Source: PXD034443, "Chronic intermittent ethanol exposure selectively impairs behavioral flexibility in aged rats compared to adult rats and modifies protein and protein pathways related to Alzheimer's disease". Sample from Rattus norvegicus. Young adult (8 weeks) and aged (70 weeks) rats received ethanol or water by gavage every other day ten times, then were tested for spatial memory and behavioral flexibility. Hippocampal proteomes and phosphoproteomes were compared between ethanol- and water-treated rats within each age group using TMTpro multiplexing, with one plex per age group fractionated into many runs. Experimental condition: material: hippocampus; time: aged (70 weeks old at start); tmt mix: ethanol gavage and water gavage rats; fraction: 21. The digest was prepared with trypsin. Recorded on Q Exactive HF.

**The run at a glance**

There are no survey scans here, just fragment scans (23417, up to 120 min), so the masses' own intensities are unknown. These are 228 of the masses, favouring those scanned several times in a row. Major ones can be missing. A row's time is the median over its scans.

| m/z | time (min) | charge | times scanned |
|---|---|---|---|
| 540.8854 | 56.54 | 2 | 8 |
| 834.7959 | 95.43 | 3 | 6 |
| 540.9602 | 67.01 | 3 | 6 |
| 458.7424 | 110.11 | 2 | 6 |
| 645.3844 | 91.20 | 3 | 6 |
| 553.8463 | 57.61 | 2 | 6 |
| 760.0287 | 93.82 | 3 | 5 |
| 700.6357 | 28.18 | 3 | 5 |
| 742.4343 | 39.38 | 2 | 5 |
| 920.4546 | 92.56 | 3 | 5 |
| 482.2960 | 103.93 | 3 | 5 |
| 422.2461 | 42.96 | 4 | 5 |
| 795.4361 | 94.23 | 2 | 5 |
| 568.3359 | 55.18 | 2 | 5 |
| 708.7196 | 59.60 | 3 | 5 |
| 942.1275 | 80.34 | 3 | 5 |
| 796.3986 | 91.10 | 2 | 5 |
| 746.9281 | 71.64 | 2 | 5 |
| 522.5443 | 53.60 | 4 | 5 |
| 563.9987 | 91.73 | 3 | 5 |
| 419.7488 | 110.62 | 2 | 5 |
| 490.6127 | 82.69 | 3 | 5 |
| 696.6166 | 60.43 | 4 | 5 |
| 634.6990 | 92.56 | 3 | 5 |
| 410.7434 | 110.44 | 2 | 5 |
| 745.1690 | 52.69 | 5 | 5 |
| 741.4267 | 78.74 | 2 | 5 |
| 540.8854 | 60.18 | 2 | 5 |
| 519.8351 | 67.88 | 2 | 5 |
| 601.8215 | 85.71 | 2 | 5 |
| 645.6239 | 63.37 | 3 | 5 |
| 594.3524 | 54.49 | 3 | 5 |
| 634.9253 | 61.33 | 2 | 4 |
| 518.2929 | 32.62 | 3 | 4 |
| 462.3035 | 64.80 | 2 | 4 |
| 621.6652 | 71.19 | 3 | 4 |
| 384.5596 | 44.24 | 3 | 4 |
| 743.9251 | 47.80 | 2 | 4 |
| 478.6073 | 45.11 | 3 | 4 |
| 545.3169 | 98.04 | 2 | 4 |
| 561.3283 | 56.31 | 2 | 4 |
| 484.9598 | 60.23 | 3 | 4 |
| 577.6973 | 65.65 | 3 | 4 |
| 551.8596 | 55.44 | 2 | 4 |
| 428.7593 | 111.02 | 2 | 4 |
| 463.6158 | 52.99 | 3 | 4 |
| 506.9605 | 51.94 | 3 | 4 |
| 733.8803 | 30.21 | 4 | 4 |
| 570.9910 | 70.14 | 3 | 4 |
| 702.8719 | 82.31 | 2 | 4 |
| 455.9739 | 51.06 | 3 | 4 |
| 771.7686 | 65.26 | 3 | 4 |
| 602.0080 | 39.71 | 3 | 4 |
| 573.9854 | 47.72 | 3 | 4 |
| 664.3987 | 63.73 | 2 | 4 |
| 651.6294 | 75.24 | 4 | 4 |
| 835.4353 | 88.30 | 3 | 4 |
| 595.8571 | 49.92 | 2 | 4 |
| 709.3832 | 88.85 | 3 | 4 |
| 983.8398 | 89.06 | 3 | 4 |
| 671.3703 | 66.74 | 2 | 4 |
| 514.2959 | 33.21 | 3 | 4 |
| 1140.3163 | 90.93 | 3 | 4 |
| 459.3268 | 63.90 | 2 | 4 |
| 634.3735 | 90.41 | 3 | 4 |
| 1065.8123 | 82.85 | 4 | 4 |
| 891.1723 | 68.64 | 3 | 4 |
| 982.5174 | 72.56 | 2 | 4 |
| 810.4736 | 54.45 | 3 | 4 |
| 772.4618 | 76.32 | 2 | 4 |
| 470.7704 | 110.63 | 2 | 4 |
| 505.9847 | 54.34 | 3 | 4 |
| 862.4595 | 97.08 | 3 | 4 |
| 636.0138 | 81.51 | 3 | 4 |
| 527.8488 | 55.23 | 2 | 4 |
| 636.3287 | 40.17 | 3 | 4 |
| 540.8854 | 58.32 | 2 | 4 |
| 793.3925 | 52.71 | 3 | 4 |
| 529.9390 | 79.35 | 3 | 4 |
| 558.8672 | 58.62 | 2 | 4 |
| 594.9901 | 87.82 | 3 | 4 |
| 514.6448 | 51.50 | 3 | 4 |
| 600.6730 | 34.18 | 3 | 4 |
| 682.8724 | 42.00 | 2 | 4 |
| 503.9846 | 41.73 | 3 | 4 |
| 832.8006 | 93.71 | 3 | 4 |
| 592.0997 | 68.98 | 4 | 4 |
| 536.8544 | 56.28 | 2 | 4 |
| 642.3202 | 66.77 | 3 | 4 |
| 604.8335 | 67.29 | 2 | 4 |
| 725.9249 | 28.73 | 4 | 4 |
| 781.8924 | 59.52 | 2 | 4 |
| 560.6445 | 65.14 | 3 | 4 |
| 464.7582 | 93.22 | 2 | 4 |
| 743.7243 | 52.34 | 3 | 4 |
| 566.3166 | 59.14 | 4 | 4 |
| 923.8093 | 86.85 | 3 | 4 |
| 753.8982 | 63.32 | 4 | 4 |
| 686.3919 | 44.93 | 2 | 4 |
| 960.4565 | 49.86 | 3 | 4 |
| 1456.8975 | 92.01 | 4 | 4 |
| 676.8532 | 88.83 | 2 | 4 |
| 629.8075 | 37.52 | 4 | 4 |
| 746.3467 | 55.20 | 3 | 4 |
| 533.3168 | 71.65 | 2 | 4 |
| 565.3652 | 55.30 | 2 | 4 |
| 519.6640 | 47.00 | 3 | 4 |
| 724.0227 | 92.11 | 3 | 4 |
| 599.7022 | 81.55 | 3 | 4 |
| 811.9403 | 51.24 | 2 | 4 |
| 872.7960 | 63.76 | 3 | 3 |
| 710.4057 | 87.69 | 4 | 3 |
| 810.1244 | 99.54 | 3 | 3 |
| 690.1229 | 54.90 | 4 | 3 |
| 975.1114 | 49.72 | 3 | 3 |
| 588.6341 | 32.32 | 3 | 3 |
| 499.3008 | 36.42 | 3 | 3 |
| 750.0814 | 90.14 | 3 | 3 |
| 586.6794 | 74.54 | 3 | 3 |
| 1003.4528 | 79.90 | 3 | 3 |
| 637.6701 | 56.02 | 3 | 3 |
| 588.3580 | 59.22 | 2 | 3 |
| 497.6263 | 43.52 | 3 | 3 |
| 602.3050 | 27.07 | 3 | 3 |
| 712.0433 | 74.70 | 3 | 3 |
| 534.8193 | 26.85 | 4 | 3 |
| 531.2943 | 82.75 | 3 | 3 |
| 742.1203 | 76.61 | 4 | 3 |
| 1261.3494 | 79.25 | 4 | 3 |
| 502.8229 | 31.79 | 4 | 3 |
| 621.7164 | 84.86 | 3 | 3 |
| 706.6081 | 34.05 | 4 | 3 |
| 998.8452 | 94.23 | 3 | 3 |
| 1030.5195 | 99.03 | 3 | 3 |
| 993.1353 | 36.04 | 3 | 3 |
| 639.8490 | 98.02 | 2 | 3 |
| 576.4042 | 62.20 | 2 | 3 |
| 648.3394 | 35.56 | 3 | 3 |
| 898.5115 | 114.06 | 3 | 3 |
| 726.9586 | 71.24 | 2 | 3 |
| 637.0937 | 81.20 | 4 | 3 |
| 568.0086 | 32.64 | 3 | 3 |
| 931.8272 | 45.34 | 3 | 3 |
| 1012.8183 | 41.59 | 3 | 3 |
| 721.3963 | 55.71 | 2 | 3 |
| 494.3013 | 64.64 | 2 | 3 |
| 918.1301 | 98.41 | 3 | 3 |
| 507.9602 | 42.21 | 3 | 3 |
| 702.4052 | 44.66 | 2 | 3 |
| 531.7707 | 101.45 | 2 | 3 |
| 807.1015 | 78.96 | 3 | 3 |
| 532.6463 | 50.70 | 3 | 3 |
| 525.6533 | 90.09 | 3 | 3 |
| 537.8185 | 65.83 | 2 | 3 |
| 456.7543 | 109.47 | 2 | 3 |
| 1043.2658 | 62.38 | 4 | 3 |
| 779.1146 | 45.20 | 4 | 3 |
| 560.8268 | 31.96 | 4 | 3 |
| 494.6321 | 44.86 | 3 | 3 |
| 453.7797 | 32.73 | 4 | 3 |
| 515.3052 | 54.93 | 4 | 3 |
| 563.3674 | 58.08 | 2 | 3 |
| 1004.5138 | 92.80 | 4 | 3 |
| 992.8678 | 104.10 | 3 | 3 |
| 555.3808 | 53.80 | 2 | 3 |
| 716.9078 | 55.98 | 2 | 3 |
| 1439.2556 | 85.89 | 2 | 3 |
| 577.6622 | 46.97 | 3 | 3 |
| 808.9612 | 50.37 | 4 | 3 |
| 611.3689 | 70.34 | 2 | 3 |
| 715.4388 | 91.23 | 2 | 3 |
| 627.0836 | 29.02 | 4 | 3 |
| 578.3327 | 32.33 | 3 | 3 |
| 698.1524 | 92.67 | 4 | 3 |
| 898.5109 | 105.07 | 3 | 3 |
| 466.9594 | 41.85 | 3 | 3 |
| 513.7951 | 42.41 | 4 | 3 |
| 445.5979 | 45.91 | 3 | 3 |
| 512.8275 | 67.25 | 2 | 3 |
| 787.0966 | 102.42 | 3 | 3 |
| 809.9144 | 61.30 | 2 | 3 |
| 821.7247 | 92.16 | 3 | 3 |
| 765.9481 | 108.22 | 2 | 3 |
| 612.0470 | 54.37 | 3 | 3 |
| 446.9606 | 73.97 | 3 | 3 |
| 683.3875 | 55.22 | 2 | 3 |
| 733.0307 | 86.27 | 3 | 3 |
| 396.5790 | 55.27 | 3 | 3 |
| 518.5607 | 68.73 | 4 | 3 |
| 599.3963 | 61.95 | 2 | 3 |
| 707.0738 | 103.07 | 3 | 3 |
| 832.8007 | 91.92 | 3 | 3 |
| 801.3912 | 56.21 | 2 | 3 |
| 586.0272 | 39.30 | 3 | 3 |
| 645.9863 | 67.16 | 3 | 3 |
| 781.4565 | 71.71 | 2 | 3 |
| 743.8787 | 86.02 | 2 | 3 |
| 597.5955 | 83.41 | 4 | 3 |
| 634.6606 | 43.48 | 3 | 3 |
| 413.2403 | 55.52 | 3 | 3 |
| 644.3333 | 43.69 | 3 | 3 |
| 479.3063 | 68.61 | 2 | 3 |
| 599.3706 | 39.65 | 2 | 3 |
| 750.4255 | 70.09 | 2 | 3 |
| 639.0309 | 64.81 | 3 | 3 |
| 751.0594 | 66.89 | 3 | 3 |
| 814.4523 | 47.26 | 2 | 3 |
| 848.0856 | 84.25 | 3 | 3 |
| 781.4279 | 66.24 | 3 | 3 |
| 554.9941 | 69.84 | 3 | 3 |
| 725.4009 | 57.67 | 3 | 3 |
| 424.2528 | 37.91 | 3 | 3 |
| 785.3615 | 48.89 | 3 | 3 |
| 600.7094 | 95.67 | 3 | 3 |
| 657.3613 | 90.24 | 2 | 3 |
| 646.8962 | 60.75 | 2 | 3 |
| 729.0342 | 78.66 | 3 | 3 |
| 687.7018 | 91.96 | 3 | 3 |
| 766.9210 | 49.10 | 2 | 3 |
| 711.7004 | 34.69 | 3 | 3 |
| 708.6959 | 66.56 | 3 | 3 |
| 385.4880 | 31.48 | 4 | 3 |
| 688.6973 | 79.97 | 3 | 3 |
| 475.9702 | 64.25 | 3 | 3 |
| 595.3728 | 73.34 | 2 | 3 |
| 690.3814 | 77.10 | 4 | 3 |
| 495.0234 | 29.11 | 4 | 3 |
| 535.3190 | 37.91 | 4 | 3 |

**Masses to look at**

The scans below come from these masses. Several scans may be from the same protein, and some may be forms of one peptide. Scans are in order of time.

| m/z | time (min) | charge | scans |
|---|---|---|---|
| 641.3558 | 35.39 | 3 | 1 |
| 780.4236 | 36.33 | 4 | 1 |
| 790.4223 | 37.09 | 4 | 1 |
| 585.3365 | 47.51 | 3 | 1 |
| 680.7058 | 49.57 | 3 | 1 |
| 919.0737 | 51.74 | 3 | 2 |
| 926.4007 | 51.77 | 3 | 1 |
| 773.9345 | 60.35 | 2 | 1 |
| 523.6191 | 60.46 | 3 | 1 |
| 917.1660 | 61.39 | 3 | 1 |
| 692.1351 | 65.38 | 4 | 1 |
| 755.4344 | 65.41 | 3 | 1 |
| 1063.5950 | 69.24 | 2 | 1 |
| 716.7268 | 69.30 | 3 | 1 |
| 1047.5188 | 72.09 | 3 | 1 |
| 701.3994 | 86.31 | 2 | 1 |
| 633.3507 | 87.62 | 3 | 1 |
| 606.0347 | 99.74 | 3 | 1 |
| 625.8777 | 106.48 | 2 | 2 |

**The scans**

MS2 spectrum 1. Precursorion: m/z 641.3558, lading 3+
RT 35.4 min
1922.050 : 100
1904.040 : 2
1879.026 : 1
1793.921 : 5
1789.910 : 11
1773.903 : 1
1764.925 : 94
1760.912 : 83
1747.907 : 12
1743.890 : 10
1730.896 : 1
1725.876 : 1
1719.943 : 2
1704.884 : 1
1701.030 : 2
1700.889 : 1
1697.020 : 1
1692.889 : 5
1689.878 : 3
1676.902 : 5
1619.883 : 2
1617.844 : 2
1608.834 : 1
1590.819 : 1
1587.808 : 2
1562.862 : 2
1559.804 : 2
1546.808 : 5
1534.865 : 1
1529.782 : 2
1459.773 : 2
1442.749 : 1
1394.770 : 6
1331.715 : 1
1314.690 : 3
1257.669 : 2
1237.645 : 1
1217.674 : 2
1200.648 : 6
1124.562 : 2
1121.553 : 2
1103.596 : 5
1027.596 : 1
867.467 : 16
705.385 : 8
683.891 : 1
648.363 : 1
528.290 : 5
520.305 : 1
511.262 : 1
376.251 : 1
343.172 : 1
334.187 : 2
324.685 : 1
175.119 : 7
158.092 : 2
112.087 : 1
Candidate sequences:
1. (+304.21)-ASGAGGPPRPELPAGGAR: 99%
Annotated peaks: {"112.087": "immonium R-NH3", "158.092": "y1-NH3", "175.119": "y1", "343.172": "y4-NH3", "376.251": "b1", "511.262": "y6-NH3", "520.305": "b3", "528.290": "y6", "648.363": "b5", "705.385": "b6", "867.467": "y9", "1103.596": "y11-NH3", "1200.648": "y12-NH3", "1217.674": "y12", "1257.669": "y13-NH3", "1314.690": "y14-NH3", "1331.715": "y14", "1394.770": "b12", "1442.749": "y16-NH3", "1459.773": "y16", "1529.782": "y17-NH3", "1534.865": "a14", "1546.808": "y17", "1562.862": "b14", "1619.883": "b15", "1676.902": "b16", "1922.050": "parent"}

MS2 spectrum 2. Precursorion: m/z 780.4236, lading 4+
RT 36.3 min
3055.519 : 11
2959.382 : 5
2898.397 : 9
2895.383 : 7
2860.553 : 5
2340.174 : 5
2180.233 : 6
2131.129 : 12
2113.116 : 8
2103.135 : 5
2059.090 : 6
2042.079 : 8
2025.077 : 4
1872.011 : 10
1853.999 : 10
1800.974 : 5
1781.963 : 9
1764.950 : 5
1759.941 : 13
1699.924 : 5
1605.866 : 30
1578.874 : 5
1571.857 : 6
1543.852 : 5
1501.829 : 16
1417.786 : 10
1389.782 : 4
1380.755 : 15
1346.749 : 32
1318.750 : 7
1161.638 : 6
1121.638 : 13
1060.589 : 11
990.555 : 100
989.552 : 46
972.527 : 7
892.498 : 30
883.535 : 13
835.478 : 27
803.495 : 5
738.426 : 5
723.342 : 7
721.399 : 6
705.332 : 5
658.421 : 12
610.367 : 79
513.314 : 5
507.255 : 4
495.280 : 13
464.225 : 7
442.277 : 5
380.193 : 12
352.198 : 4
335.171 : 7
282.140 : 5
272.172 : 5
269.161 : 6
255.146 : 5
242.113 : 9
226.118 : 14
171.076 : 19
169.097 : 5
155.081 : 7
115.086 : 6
Candidate sequences:
1. STAPAASHPAGK(+304.21)PQPGPTTAPGPQPAGLPR: 90%
Annotated peaks: {"155.081": "PG internal", "169.097": "AP internal", "171.076": "b2-H2O", "226.118": "PQ internal", "242.113": "b3-H2O", "255.146": "y2-NH3", "272.172": "y2", "380.193": "PQPG internal", "442.277": "y4", "464.225": "PAASH internal", "495.280": "y10++", "513.314": "y5", "610.367": "y6", "658.421": "K(+304.21)PQ internal", "705.332": "b8-H2O", "721.399": "y7-NH3", "723.342": "b8", "738.426": "y7", "835.478": "y8", "883.535": "PAGK(+304.21)PQ internal", "892.498": "y9", "972.527": "y10-NH3", "989.552": "y10", "1060.589": "y11", "1161.638": "y12", "1380.755": "b12", "1605.866": "b14", "1759.941": "b16", "2042.079": "b19-NH3", "2059.090": "b19", "2113.116": "b20-NH3"}

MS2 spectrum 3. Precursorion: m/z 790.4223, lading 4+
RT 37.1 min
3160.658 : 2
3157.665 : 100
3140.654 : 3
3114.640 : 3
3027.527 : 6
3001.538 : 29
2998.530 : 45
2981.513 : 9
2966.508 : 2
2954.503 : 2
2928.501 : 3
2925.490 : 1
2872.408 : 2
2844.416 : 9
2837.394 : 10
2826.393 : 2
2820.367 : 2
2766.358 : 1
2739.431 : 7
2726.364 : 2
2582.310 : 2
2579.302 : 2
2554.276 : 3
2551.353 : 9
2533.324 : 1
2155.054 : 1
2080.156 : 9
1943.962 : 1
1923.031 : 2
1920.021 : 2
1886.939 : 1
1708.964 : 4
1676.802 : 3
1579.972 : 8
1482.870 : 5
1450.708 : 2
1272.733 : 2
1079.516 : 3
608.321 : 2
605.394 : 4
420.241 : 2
Candidate sequences:
1. (+304.21)-DSTPTASDSQRPEPLGPGGVSGRPGK(+304.21): 90%
Annotated peaks: {"420.241": "b1", "605.394": "y3", "608.321": "b3", "1079.516": "b8", "1272.733": "y11", "1450.708": "b11", "1482.870": "y13", "1676.802": "b13", "1708.964": "y15", "1886.939": "b15", "1943.962": "b16", "2080.156": "y18", "2155.054": "b19", "2533.324": "y23-H2O", "2551.353": "y23", "2554.276": "b23", "2739.431": "y25"}

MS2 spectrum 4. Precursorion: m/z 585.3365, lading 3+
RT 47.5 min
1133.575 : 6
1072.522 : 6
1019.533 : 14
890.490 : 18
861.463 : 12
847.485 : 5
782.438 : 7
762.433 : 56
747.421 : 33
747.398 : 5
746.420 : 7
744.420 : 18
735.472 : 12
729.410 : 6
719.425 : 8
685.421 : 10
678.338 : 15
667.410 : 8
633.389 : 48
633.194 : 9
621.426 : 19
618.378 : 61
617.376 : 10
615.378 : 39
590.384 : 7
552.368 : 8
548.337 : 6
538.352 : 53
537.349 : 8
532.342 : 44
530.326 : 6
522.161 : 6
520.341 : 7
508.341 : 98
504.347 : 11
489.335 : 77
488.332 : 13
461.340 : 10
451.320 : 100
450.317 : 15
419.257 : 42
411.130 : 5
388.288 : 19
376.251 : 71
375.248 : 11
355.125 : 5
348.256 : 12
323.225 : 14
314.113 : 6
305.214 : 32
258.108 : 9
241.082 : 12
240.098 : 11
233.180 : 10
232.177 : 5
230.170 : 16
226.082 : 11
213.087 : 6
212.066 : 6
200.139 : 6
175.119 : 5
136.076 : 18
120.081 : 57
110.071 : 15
Candidate sequences:
1. (+304.21)-NITEQENLGK(+304.21): 99%
Annotated peaks: {"240.098": "EQ-H2O internal", "258.108": "EQ internal", "305.214": "whole tag", "419.257": "b1", "451.320": "y1", "504.347": "a2", "508.341": "y2", "532.342": "b2", "615.378": "b3-H2O", "621.426": "y3", "633.389": "b3", "735.472": "y4", "744.420": "b4-H2O", "762.433": "b4", "847.485": "y5-NH3", "890.490": "b5", "1019.533": "b6", "1133.575": "b7"}

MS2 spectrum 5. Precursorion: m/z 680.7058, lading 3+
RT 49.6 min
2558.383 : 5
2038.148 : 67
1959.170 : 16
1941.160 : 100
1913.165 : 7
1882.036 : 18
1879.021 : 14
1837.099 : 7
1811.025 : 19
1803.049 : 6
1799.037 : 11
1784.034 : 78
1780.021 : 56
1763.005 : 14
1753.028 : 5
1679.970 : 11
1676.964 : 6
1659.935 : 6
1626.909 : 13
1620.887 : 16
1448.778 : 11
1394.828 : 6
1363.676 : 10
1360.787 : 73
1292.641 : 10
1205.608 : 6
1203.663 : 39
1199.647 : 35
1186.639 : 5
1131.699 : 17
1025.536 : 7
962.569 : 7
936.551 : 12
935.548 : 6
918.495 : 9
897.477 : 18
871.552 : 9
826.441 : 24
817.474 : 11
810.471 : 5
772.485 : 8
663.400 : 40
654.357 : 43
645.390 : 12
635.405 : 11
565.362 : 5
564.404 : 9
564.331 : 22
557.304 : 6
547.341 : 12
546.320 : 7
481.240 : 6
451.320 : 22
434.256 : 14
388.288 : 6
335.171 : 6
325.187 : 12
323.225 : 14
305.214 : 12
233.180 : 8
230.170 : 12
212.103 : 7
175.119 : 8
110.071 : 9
Candidate sequences:
1. (+304.21)-ATSVPGPTQATAPPEVGR: 99%
Annotated peaks: {"175.119": "y1", "305.214": "whole tag", "546.320": "b3-H2O", "557.304": "y5", "564.331": "b3", "635.405": "a4", "645.390": "b4-H2O", "654.357": "y6", "663.400": "b4", "817.474": "b6", "826.441": "y8", "897.477": "y9", "1025.536": "y10"}
Probable second peptide in the scan: (+304.21)-RDVAGDASESALLK(+304.21), 3+, precursor 680.72. Ions: y1 451.320, y2 564.404, b6 918.495, b9 1205.608, b10 1292.641, b11 1363.676

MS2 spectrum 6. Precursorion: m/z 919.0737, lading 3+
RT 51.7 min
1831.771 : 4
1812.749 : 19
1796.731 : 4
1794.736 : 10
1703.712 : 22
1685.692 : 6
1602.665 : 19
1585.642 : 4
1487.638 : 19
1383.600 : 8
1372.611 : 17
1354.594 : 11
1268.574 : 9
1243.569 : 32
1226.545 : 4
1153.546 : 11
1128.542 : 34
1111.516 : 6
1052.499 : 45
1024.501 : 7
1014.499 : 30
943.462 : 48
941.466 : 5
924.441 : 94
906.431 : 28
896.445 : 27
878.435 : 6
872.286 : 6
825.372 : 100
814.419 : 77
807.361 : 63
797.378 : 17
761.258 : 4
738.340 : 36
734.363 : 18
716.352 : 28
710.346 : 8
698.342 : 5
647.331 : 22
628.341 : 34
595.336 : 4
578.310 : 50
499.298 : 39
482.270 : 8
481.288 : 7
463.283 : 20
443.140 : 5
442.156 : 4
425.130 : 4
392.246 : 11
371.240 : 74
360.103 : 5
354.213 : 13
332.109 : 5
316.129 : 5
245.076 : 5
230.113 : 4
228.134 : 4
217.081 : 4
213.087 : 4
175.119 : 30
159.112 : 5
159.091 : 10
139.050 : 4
Candidate sequences:
1. (+304.21)-SADC(+57.02)SVQTDDEDNAEWEQPVR: 99%
Annotated peaks: {"159.091": "immonium W", "175.119": "y1", "217.081": "TD internal", "228.134": "VQ internal", "230.113": "QT internal", "245.076": "DE internal", "316.129": "EW internal", "332.109": "TDD internal", "354.213": "y3-NH3", "360.103": "DDE internal", "371.240": "y3", "392.246": "b1", "463.283": "b2", "481.288": "y4-H2O", "482.270": "y4-NH3", "499.298": "y4", "578.310": "b3", "628.341": "y5", "710.346": "a4", "738.340": "b4", "797.378": "a5", "807.361": "b5-H2O", "814.419": "y6", "825.372": "b5", "896.445": "a6", "906.431": "b6-H2O", "924.441": "b6", "943.462": "y7", "1014.499": "y8", "1024.501": "a7", "1052.499": "b7", "1111.516": "y9-NH3", "1128.542": "y9", "1153.546": "b8", "1226.545": "y10-NH3", "1243.569": "y10", "1268.574": "b9", "1354.594": "y11-H2O", "1372.611": "y11", "1383.600": "b10", "1487.638": "y12", "1585.642": "y13-NH3", "1602.665": "y13", "1685.692": "y14-H2O", "1703.712": "y14", "1794.736": "b14-H2O", "1812.749": "b14", "1831.771": "y15"}

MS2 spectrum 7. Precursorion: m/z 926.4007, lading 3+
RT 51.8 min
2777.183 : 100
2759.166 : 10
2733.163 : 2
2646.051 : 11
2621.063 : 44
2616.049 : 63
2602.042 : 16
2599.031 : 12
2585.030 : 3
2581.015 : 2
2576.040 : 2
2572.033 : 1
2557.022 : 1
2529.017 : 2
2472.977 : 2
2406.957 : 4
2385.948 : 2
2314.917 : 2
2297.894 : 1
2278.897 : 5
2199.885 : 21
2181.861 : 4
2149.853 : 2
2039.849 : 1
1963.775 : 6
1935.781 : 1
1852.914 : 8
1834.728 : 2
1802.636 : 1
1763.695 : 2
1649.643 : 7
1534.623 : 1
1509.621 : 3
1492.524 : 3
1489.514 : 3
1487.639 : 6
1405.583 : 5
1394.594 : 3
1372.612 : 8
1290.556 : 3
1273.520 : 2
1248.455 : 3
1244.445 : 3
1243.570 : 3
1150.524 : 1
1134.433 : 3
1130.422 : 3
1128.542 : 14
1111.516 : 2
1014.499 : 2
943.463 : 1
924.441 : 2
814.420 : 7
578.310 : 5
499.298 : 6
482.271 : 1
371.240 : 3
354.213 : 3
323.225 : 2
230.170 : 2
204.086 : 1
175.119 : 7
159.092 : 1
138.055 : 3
Against scan 6, the neutral mass is about 21.98 Da heavier. The peaks in common include that scan's y4, y6, y7, y8, y9, y10, y11 and y12. Shifted by that mass: scan 6's b9 to 1290.556, b10 to 1405.583, b14 to 1834.728.
Candidate sequences:
1. (+304.21)-SADC(+57.02)SVQTDDEDNAEWEQPVR with a sodium ion in place of a proton (+21.982 Da) (unlocalised): 90%
Annotated peaks: {"159.092": "immonium W", "175.119": "y1", "354.213": "y3-NH3", "371.240": "y3", "482.271": "y4-NH3", "499.298": "y4", "578.310": "b3", "814.420": "y6", "924.441": "b6", "943.463": "y7", "1014.499": "y8", "1111.516": "y9-NH3", "1128.542": "y9", "1243.570": "y10", "1273.520": "b9-NH3", "1290.556": "b9", "1372.612": "y11", "1405.583": "b10", "1487.639": "y12", "1534.623": "b11", "1649.643": "b12", "1763.695": "b13", "1834.728": "b14", "1935.781": "y16-NH3", "1963.775": "b15", "2039.849": "y17", "2149.853": "b16", "2181.861": "y18-H2O", "2199.885": "y18", "2278.897": "b17", "2297.894": "y19-NH3", "2314.917": "y19", "2385.948": "y20", "2406.957": "b18", "2777.183": "parent"}

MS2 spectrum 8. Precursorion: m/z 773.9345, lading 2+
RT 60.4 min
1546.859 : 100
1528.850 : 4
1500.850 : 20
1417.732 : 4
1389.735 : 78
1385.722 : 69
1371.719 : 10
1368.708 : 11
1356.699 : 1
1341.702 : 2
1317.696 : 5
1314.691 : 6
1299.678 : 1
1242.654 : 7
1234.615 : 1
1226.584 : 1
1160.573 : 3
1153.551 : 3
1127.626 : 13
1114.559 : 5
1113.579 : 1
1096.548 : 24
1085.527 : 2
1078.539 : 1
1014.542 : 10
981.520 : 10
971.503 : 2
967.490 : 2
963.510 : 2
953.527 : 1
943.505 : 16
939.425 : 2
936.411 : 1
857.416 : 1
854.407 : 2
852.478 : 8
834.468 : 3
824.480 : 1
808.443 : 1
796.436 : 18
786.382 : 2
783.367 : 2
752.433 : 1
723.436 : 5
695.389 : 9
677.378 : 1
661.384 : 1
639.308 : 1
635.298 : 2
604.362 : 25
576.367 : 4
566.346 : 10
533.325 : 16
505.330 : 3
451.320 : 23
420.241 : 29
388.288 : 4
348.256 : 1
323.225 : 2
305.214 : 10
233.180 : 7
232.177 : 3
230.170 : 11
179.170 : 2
Candidate sequences:
1. (+304.21)-DLAFTEDK(+304.21): 99%
Annotated peaks: {"305.214": "whole tag", "420.241": "b1", "451.320": "y1", "505.330": "a2", "533.325": "b2", "566.346": "y2", "576.367": "a3", "604.362": "b3", "677.378": "y3-H2O", "695.389": "y3", "796.436": "y4", "824.480": "a5", "834.468": "b5-H2O", "852.478": "b5", "943.505": "y5", "953.527": "a6", "963.510": "b6-H2O", "981.520": "b6", "1014.542": "y6", "1078.539": "b7-H2O", "1096.548": "b7", "1127.626": "y7", "1546.859": "parent"}

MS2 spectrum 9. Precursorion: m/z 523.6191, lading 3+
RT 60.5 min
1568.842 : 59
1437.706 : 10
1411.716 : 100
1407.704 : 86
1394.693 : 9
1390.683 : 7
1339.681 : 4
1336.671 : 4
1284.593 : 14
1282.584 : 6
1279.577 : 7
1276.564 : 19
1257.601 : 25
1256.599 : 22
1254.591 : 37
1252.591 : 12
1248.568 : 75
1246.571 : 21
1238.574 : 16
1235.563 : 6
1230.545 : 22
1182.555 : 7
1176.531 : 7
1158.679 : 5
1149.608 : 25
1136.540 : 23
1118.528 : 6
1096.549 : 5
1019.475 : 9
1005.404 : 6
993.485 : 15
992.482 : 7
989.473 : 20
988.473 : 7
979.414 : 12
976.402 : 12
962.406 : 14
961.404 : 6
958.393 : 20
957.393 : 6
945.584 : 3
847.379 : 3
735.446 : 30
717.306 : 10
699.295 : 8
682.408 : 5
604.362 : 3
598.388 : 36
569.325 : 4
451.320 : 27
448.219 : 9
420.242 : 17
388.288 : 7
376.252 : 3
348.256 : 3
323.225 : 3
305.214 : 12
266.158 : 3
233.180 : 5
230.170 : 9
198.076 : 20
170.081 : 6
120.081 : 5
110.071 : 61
Candidate sequences: unknown

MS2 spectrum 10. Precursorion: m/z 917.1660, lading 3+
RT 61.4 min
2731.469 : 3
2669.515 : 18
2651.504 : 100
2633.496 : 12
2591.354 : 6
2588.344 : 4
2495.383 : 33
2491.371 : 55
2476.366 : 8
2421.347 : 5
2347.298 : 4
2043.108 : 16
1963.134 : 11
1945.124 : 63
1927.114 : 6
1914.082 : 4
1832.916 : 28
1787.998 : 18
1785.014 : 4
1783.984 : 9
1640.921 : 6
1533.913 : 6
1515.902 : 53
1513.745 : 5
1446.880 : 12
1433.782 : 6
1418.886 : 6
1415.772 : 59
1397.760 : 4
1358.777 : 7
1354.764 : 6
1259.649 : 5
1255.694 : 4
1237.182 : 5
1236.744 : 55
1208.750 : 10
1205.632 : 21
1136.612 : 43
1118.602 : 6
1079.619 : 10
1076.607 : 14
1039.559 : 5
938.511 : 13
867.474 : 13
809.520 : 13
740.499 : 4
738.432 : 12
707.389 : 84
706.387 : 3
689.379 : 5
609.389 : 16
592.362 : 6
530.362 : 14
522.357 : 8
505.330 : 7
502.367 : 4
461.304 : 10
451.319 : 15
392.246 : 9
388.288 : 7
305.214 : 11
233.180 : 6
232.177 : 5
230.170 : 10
Candidate sequences:
1. (+304.21)-SLSDPK(+304.21)PLS(+79.97)PTAEESAK(+304.21): 99%
Annotated peaks: {"305.214": "whole tag", "392.246": "b1", "451.319": "y1", "502.367": "PK(+304.21)-CO internal", "505.330": "b2", "522.357": "y2", "530.362": "PK(+304.21) internal", "592.362": "b3", "609.389": "y3", "689.379": "b4-H2O", "707.389": "b4", "738.432": "y4", "740.499": "PK(+304.21)PL internal", "867.474": "y5", "938.511": "y6", "1039.559": "y7", "1118.602": "y8-H2O", "1136.612": "y8", "1205.632": "y9-H3PO4", "1208.750": "a6", "1236.744": "b6", "1415.772": "y11-H3PO4", "1418.886": "a8", "1446.880": "b8", "1513.745": "y11", "1515.902": "b9-H3PO4", "1914.082": "b13-H3PO4", "1945.124": "y13-H3PO4", "2043.108": "y13"}

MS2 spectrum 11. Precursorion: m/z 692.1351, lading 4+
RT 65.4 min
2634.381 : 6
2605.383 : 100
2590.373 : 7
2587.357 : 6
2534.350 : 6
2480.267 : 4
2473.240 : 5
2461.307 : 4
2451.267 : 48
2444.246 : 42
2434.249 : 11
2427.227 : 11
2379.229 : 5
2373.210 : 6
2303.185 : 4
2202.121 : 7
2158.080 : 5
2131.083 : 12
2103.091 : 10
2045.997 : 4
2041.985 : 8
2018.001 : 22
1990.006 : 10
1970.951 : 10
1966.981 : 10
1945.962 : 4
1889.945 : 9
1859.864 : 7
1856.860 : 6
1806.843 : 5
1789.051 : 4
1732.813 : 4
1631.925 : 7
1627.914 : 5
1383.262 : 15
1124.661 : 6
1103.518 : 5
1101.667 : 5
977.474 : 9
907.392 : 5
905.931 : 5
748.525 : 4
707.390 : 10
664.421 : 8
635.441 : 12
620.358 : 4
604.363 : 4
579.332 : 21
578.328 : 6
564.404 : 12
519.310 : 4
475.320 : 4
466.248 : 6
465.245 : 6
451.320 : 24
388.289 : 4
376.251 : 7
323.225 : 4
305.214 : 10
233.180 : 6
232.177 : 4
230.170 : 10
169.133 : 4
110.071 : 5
Candidate sequences:
1. (+304.21)-AVEEEDK(+304.21)MTPEQLAIK(+304.21), carrying a sodium ion in place of a proton (+21.982 Da) at an undetermined site: 90%
Annotated peaks: {"305.214": "whole tag", "376.251": "b1", "451.320": "y1", "475.320": "b2", "564.404": "y2", "604.363": "b3", "635.441": "y3", "748.525": "y4", "977.474": "b6", "1124.661": "y7", "1383.262": "parent++", "1789.051": "y10", "1889.945": "b11", "1990.006": "a12", "2018.001": "b12", "2103.091": "a13", "2131.083": "b13", "2202.121": "b14"}

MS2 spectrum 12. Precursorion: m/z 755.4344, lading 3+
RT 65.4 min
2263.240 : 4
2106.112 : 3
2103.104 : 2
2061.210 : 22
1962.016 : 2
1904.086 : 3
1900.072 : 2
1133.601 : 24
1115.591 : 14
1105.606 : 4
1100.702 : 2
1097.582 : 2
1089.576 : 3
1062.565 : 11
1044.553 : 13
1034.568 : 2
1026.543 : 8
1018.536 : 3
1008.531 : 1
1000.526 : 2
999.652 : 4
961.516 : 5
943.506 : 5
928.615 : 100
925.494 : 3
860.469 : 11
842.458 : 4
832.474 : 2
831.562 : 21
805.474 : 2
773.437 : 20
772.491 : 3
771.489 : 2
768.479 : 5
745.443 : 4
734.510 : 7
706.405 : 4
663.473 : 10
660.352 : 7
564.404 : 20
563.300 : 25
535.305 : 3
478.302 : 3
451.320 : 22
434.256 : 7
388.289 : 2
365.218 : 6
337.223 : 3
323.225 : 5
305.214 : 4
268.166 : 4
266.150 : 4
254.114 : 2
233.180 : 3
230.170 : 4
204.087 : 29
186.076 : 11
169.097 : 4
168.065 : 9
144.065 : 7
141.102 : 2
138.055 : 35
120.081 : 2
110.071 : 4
Candidate sequences:
1. (+304.21)-EEPLSTTAPPAVIK(+304.21) plus O-linked sugar of composition HexNAc1 (+203.079 Da), site not determined: 90%
Annotated peaks: {"138.055": "HexNAc fragment oxonium", "141.102": "AP-CO internal", "144.065": "HexNAc fragment oxonium", "168.065": "HexNAc-2H2O oxonium", "169.097": "AP internal", "186.076": "HexNAc-H2O oxonium", "204.087": "HexNAc oxonium", "266.150": "APP internal", "268.166": "PAV internal", "305.214": "whole tag", "365.218": "PPAV internal", "434.256": "b1", "451.320": "y1", "478.302": "PPAVI internal", "535.305": "a2", "563.300": "b2", "564.404": "y2", "660.352": "b3", "663.473": "y3", "734.510": "y4", "745.443": "a4", "773.437": "b4", "805.474": "y13-H2O++", "831.562": "y5", "832.474": "a5", "842.458": "b5-H2O", "860.469": "b5", "928.615": "y6", "943.506": "b6-H2O", "961.516": "b6", "999.652": "y7", "1034.568": "a7", "1044.553": "b7-H2O", "1062.565": "b7", "1100.702": "y8", "1105.606": "a8", "1115.591": "b8-H2O", "1133.601": "b8", "2061.210": "Y0"}

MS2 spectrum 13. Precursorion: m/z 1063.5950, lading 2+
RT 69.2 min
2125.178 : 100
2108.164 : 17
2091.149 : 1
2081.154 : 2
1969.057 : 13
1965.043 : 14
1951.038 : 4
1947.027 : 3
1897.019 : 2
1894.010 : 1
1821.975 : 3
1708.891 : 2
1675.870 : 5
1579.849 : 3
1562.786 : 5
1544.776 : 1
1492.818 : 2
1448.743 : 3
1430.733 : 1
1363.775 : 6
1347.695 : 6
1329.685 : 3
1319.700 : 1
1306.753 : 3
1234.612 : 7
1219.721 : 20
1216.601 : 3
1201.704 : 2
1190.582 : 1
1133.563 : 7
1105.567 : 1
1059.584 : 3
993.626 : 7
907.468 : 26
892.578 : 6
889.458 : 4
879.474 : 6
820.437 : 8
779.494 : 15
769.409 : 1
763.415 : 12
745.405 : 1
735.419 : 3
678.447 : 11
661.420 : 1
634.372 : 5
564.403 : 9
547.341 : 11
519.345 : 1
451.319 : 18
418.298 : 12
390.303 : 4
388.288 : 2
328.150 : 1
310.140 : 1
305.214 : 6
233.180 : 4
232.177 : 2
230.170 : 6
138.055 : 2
Candidate sequences:
1. (+304.21)-LESEGSPETLTNLK(+304.21): 99%
Annotated peaks: {"305.214": "whole tag", "310.140": "PET-H2O internal", "328.150": "PET internal", "390.303": "a1", "418.298": "b1", "451.319": "y1", "519.345": "a2", "547.341": "b2", "564.403": "y2", "634.372": "b3", "661.420": "y3-NH3", "678.447": "y3", "735.419": "a4", "745.405": "b4-H2O", "763.415": "b4", "779.494": "y4", "820.437": "b5", "879.474": "a6", "889.458": "b6-H2O", "892.578": "y5", "907.468": "b6", "993.626": "y6", "1105.567": "a8", "1133.563": "b8", "1201.704": "y8-H2O", "1216.601": "b9-H2O", "1219.721": "y8", "1234.612": "b9", "1306.753": "y9", "1319.700": "a10", "1329.685": "b10-H2O", "1347.695": "b10", "1363.775": "y10", "1430.733": "b11-H2O", "1448.743": "b11", "1492.818": "y11", "1544.776": "b12-H2O", "1562.786": "b12", "1579.849": "y12", "1675.870": "b13", "1708.891": "y13"}

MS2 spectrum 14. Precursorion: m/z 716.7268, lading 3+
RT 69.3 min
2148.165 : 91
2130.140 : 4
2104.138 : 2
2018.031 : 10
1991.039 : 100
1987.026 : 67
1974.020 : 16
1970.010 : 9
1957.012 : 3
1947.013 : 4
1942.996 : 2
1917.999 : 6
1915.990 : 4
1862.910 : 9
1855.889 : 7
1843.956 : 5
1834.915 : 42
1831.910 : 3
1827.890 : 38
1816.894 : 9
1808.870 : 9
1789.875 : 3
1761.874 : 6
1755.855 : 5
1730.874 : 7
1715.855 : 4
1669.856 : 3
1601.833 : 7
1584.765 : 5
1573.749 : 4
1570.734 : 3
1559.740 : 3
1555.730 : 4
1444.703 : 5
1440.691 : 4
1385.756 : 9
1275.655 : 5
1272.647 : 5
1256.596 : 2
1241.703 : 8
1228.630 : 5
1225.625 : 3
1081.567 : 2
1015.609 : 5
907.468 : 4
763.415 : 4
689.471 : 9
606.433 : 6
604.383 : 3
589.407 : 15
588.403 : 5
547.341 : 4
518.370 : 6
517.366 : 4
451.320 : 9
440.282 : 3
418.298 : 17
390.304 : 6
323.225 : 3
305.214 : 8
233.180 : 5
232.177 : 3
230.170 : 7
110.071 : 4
Candidate sequences:
1. (+304.21)-LESEGSPETLTNLK(+304.21) + a sodium ion in place of a proton (+21.982 Da) (site open): 40%
Annotated peaks: {"305.214": "whole tag", "390.304": "a1", "418.298": "b1", "451.320": "y1", "547.341": "b2", "763.415": "b4", "907.468": "b6", "1241.703": "y8", "1256.596": "b9", "1385.756": "y10", "1584.765": "b12", "1601.833": "y12", "1730.874": "y13", "2148.165": "parent"}

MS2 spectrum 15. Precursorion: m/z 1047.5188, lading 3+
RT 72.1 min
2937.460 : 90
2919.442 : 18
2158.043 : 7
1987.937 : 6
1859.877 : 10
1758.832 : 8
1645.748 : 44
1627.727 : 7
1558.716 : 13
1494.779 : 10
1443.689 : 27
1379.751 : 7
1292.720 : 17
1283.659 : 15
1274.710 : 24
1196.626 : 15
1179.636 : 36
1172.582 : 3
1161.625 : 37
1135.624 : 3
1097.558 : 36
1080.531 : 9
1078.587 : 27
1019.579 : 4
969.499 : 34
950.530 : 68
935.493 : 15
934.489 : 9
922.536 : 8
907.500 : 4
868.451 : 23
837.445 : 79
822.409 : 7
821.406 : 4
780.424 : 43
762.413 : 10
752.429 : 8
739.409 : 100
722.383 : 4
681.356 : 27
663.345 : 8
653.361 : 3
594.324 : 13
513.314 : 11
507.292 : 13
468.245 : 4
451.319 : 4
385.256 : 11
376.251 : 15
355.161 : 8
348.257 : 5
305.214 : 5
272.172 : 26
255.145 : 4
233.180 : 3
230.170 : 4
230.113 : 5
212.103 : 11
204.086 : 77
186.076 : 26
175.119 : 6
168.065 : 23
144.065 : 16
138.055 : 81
Candidate sequences:
1. (+304.21)-AMSSVGIQTISDC(+57.02)SVQTEPEQLPR, carrying O-linked sugar of composition HexNAc1 (+203.079 Da) at an undetermined site: 90%
Annotated peaks: {"138.055": "HexNAc fragment oxonium", "144.065": "HexNAc fragment oxonium", "168.065": "HexNAc-2H2O oxonium", "175.119": "y1", "186.076": "HexNAc-H2O oxonium", "204.086": "HexNAc oxonium", "212.103": "QT-H2O internal", "230.113": "QT internal", "255.145": "y2-NH3", "272.172": "y2", "305.214": "whole tag", "348.257": "a1", "355.161": "PEQ internal", "376.251": "b1", "385.256": "y3", "468.245": "PEQL internal", "507.292": "b2", "513.314": "y4", "594.324": "b3", "653.361": "a4", "663.345": "b4-H2O", "681.356": "b4", "722.383": "y6-NH3", "739.409": "y6", "752.429": "a5", "762.413": "b5-H2O", "780.424": "b5", "837.445": "b6", "868.451": "y7", "922.536": "a7", "950.530": "b7", "969.499": "y8", "1078.587": "b8", "1080.531": "y9-NH3", "1097.558": "y9", "1161.625": "b9-H2O", "1172.582": "y21++", "1179.636": "b9", "1196.626": "y10", "1274.710": "b10-H2O", "1283.659": "y11", "1292.720": "b10", "1379.751": "b11", "1443.689": "y12", "1494.779": "b12", "1558.716": "y13", "1627.727": "y14-H2O", "1645.748": "y14", "1758.832": "y15", "1859.877": "y16", "1987.937": "y17", "2158.043": "y19", "2937.460": "Y0"}

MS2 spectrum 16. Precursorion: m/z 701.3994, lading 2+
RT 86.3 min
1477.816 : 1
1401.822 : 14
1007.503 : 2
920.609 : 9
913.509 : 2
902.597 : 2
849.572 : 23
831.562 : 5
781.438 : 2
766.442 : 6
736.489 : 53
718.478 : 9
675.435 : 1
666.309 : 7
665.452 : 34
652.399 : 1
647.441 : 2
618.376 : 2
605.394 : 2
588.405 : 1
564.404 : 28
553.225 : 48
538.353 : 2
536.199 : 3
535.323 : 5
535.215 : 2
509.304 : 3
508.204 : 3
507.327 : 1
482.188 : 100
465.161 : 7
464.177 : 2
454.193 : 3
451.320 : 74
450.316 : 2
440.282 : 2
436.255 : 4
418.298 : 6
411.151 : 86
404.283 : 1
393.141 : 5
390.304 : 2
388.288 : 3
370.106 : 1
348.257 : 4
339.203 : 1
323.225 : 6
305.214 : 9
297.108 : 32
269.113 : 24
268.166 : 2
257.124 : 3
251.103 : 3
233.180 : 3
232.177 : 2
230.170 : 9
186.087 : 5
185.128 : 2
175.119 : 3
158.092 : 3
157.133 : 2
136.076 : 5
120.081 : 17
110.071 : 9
Candidate sequences:
1. (+304.21)-MDDATLK(+304.21): 65%
Annotated peaks: {"305.214": "whole tag", "436.255": "b1", "451.320": "y1", "564.404": "y2", "647.441": "y3-H2O", "665.452": "y3", "666.309": "b3", "718.478": "y4-H2O", "736.489": "y4"}
Probable second peptide in the scan: (+304.21)-IYANFFPYGDASK(+304.21), 3+, precursor 701.05. Ions: y2 538.353, b3 652.399, b4 766.442, y5 781.438, b5 913.509

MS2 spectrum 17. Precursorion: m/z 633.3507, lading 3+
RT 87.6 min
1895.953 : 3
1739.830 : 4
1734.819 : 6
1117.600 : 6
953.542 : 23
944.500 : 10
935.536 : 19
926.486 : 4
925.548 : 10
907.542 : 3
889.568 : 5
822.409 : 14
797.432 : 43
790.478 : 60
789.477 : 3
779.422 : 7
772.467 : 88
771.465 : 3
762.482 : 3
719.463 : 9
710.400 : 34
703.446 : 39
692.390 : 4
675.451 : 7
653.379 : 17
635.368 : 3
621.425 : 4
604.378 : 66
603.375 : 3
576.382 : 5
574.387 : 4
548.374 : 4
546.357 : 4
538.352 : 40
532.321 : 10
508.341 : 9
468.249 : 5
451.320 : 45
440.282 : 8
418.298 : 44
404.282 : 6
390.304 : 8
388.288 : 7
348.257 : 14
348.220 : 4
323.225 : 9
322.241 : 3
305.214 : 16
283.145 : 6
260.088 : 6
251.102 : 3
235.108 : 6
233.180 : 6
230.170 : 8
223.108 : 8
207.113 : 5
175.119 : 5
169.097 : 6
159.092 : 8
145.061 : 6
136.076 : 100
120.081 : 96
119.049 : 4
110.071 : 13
Candidate sequences:
1. (+304.21)-LWVSYFSGDSK(+304.21) picked at isotope +1: 99%
Annotated peaks: {"120.081": "immonium F", "136.076": "immonium Y", "145.061": "SG internal", "159.092": "immonium W", "207.113": "FS-CO internal", "223.108": "SY-CO internal", "235.108": "FS internal", "251.102": "SY internal", "260.088": "SGD internal", "305.214": "whole tag", "390.304": "a1", "418.298": "b1", "451.320": "y1", "538.352": "y2", "576.382": "a2", "604.378": "b2", "635.368": "y3-H2O", "653.379": "y3", "675.451": "a3", "692.390": "y4-H2O", "703.446": "b3", "710.400": "y4", "762.482": "a4", "772.467": "b4-H2O", "779.422": "y5-H2O", "790.478": "b4", "797.432": "y5", "925.548": "a5", "926.486": "y6-H2O", "935.536": "b5-H2O", "944.500": "y6", "953.542": "b5"}

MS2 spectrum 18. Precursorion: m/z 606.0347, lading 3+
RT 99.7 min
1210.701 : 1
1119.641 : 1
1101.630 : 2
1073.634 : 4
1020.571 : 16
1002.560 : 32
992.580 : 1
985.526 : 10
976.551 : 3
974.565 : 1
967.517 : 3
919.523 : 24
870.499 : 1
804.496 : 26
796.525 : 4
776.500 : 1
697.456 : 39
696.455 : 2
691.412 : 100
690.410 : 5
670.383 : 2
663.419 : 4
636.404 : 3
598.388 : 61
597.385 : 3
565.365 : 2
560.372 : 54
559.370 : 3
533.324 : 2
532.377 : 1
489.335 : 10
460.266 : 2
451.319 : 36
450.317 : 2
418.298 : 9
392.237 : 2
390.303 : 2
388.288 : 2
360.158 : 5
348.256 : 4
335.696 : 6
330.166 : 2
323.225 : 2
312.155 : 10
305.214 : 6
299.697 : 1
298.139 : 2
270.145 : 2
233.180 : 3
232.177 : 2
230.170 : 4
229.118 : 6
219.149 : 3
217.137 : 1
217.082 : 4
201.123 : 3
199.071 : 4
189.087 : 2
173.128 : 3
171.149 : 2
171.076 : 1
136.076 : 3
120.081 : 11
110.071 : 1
Candidate sequences:
1. (+304.21)-LAAMLDTVVFK(+304.21): 99%
Annotated peaks: {"120.081": "immonium F", "173.128": "TV-CO internal", "189.087": "DT-CO internal", "199.071": "DT-H2O internal", "201.123": "TV internal", "217.082": "DT internal", "229.118": "LD internal", "299.697": "y2++", "305.214": "whole tag", "312.155": "LDT-H2O internal", "330.166": "LDT internal", "360.158": "MLD internal", "390.303": "a1", "418.298": "b1", "451.319": "y1", "489.335": "b2", "532.377": "a3", "560.372": "b3", "598.388": "y2", "663.419": "a4", "691.412": "b4", "697.456": "y3", "776.500": "a5", "796.525": "y4", "804.496": "b5", "919.523": "b6", "992.580": "a7", "1002.560": "b7-H2O", "1020.571": "b7", "1101.630": "b8-H2O", "1119.641": "b8"}

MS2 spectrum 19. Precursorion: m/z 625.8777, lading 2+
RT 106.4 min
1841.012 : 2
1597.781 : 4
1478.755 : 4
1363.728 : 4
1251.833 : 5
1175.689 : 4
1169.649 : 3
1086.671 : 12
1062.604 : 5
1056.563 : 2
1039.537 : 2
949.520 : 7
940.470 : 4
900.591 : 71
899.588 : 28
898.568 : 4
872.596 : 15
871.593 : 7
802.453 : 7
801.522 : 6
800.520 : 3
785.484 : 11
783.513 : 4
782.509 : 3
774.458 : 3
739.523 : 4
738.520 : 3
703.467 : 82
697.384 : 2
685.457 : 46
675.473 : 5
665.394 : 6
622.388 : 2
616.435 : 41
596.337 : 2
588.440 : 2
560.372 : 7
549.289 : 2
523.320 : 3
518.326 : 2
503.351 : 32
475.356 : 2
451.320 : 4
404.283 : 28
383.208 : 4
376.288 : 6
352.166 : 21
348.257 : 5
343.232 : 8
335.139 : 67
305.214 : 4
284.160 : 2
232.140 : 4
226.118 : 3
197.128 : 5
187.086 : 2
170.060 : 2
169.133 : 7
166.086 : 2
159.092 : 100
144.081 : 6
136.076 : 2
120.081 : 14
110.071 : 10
Candidate sequences:
1. (+304.21)-VVLSPVWF: 99%
Annotated peaks: {"120.081": "immonium F", "159.092": "immonium W", "166.086": "y1", "169.133": "PV-CO internal", "197.128": "PV internal", "284.160": "SPV internal", "305.214": "whole tag", "352.166": "y2", "376.288": "a1", "383.208": "PVW internal", "404.283": "b1", "475.356": "a2", "503.351": "b2", "588.440": "a3", "616.435": "b3", "675.473": "a4", "685.457": "b4-H2O", "703.467": "b4", "782.509": "b5-H2O", "800.520": "b5", "871.593": "a6", "899.588": "b6"}

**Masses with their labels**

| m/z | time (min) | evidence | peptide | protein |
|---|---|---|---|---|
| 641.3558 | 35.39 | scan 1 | (+304.21)-ASGAGGPPRPELPAGGAR | Bsn |
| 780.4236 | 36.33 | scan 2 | STAPAASHPAGK(+304.21)PQPGPTTAPGPQPAGLPR | Bsn |
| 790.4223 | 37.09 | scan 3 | (+304.21)-DSTPTASDSQRPEPLGPGGVSGRPGK(+304.21) | Bsn |
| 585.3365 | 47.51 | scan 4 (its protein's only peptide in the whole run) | (+304.21)-NITEQENLGK(+304.21) | Ift81 (rests on one peptide) |
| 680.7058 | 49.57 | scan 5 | (+304.21)-ATSVPGPTQATAPPEVGR | Bsn |
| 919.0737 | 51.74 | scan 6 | (+304.21)-SADC(+57.02)SVQTDDEDNAEWEQPVR | Bsn |
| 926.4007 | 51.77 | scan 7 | (+304.21)-SADC(+57.02)SVQTDDEDNAEWEQPVR and a sodium ion in place of a proton (+21.982 Da), position not fixed by the fragments | Bsn |
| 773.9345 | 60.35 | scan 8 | (+304.21)-DLAFTEDK(+304.21) | Bsn |
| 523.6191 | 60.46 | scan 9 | unassigned | - |
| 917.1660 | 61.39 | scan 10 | (+304.21)-SLSDPK(+304.21)PLS(+79.97)PTAEESAK(+304.21) | Bsn |
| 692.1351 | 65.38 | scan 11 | (+304.21)-AVEEEDK(+304.21)MTPEQLAIK(+304.21) plus a sodium ion in place of a proton (+21.982 Da), site not determined | Psmd14 |
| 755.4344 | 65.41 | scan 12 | (+304.21)-EEPLSTTAPPAVIK(+304.21) with O-linked sugar of composition HexNAc1 (+203.079 Da); the site is not settled | Bsn |
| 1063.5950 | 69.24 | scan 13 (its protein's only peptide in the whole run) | (+304.21)-LESEGSPETLTNLK(+304.21) | Hacd3 (rests on one peptide) |
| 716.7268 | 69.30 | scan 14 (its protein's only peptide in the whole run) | (+304.21)-LESEGSPETLTNLK(+304.21) with a sodium ion in place of a proton (+21.982 Da); the site is not settled (only a guess) | Hacd3, if the peptide is right (rests on one peptide) |
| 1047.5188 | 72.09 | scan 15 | (+304.21)-AMSSVGIQTISDC(+57.02)SVQTEPEQLPR plus O-linked sugar of composition HexNAc1 (+203.079 Da), site not determined | Bsn |
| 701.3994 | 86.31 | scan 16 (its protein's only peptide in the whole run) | (+304.21)-MDDATLK(+304.21) (uncertain) | Ankrd60, if the peptide is right (rests on one peptide) |
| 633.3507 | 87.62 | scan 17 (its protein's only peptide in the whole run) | (+304.21)-LWVSYFSGDSK(+304.21) picked at isotope +1 | Aars2 (rests on one peptide) |
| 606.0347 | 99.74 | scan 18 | (+304.21)-LAAMLDTVVFK(+304.21) | Psmd14 |
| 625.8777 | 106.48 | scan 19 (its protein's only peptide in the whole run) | (+304.21)-VVLSPVWF | Cyb5r3 (rests on one peptide) |

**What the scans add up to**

- Scans 1, 2, 3, 5, 6, 7, 8, 10, 12 and 15: 9 peptides of Protein bassoon (Bsn, O88778). These scans cover residues 281-298, 1273-1280, 2283-2314, 2601-2621, 2654-2677, 2843-2859, 3237-3262 and 3823-3852 of its 3938 residues.
- Scans 11 and 18: 2 peptides of Proteasome (Prosome, macropain) 26S subunit, non-ATPase, 14 (Psmd14, A0A0G2JZJ1). These scans cover residues 258-273 and 300-310 of its 310 residues.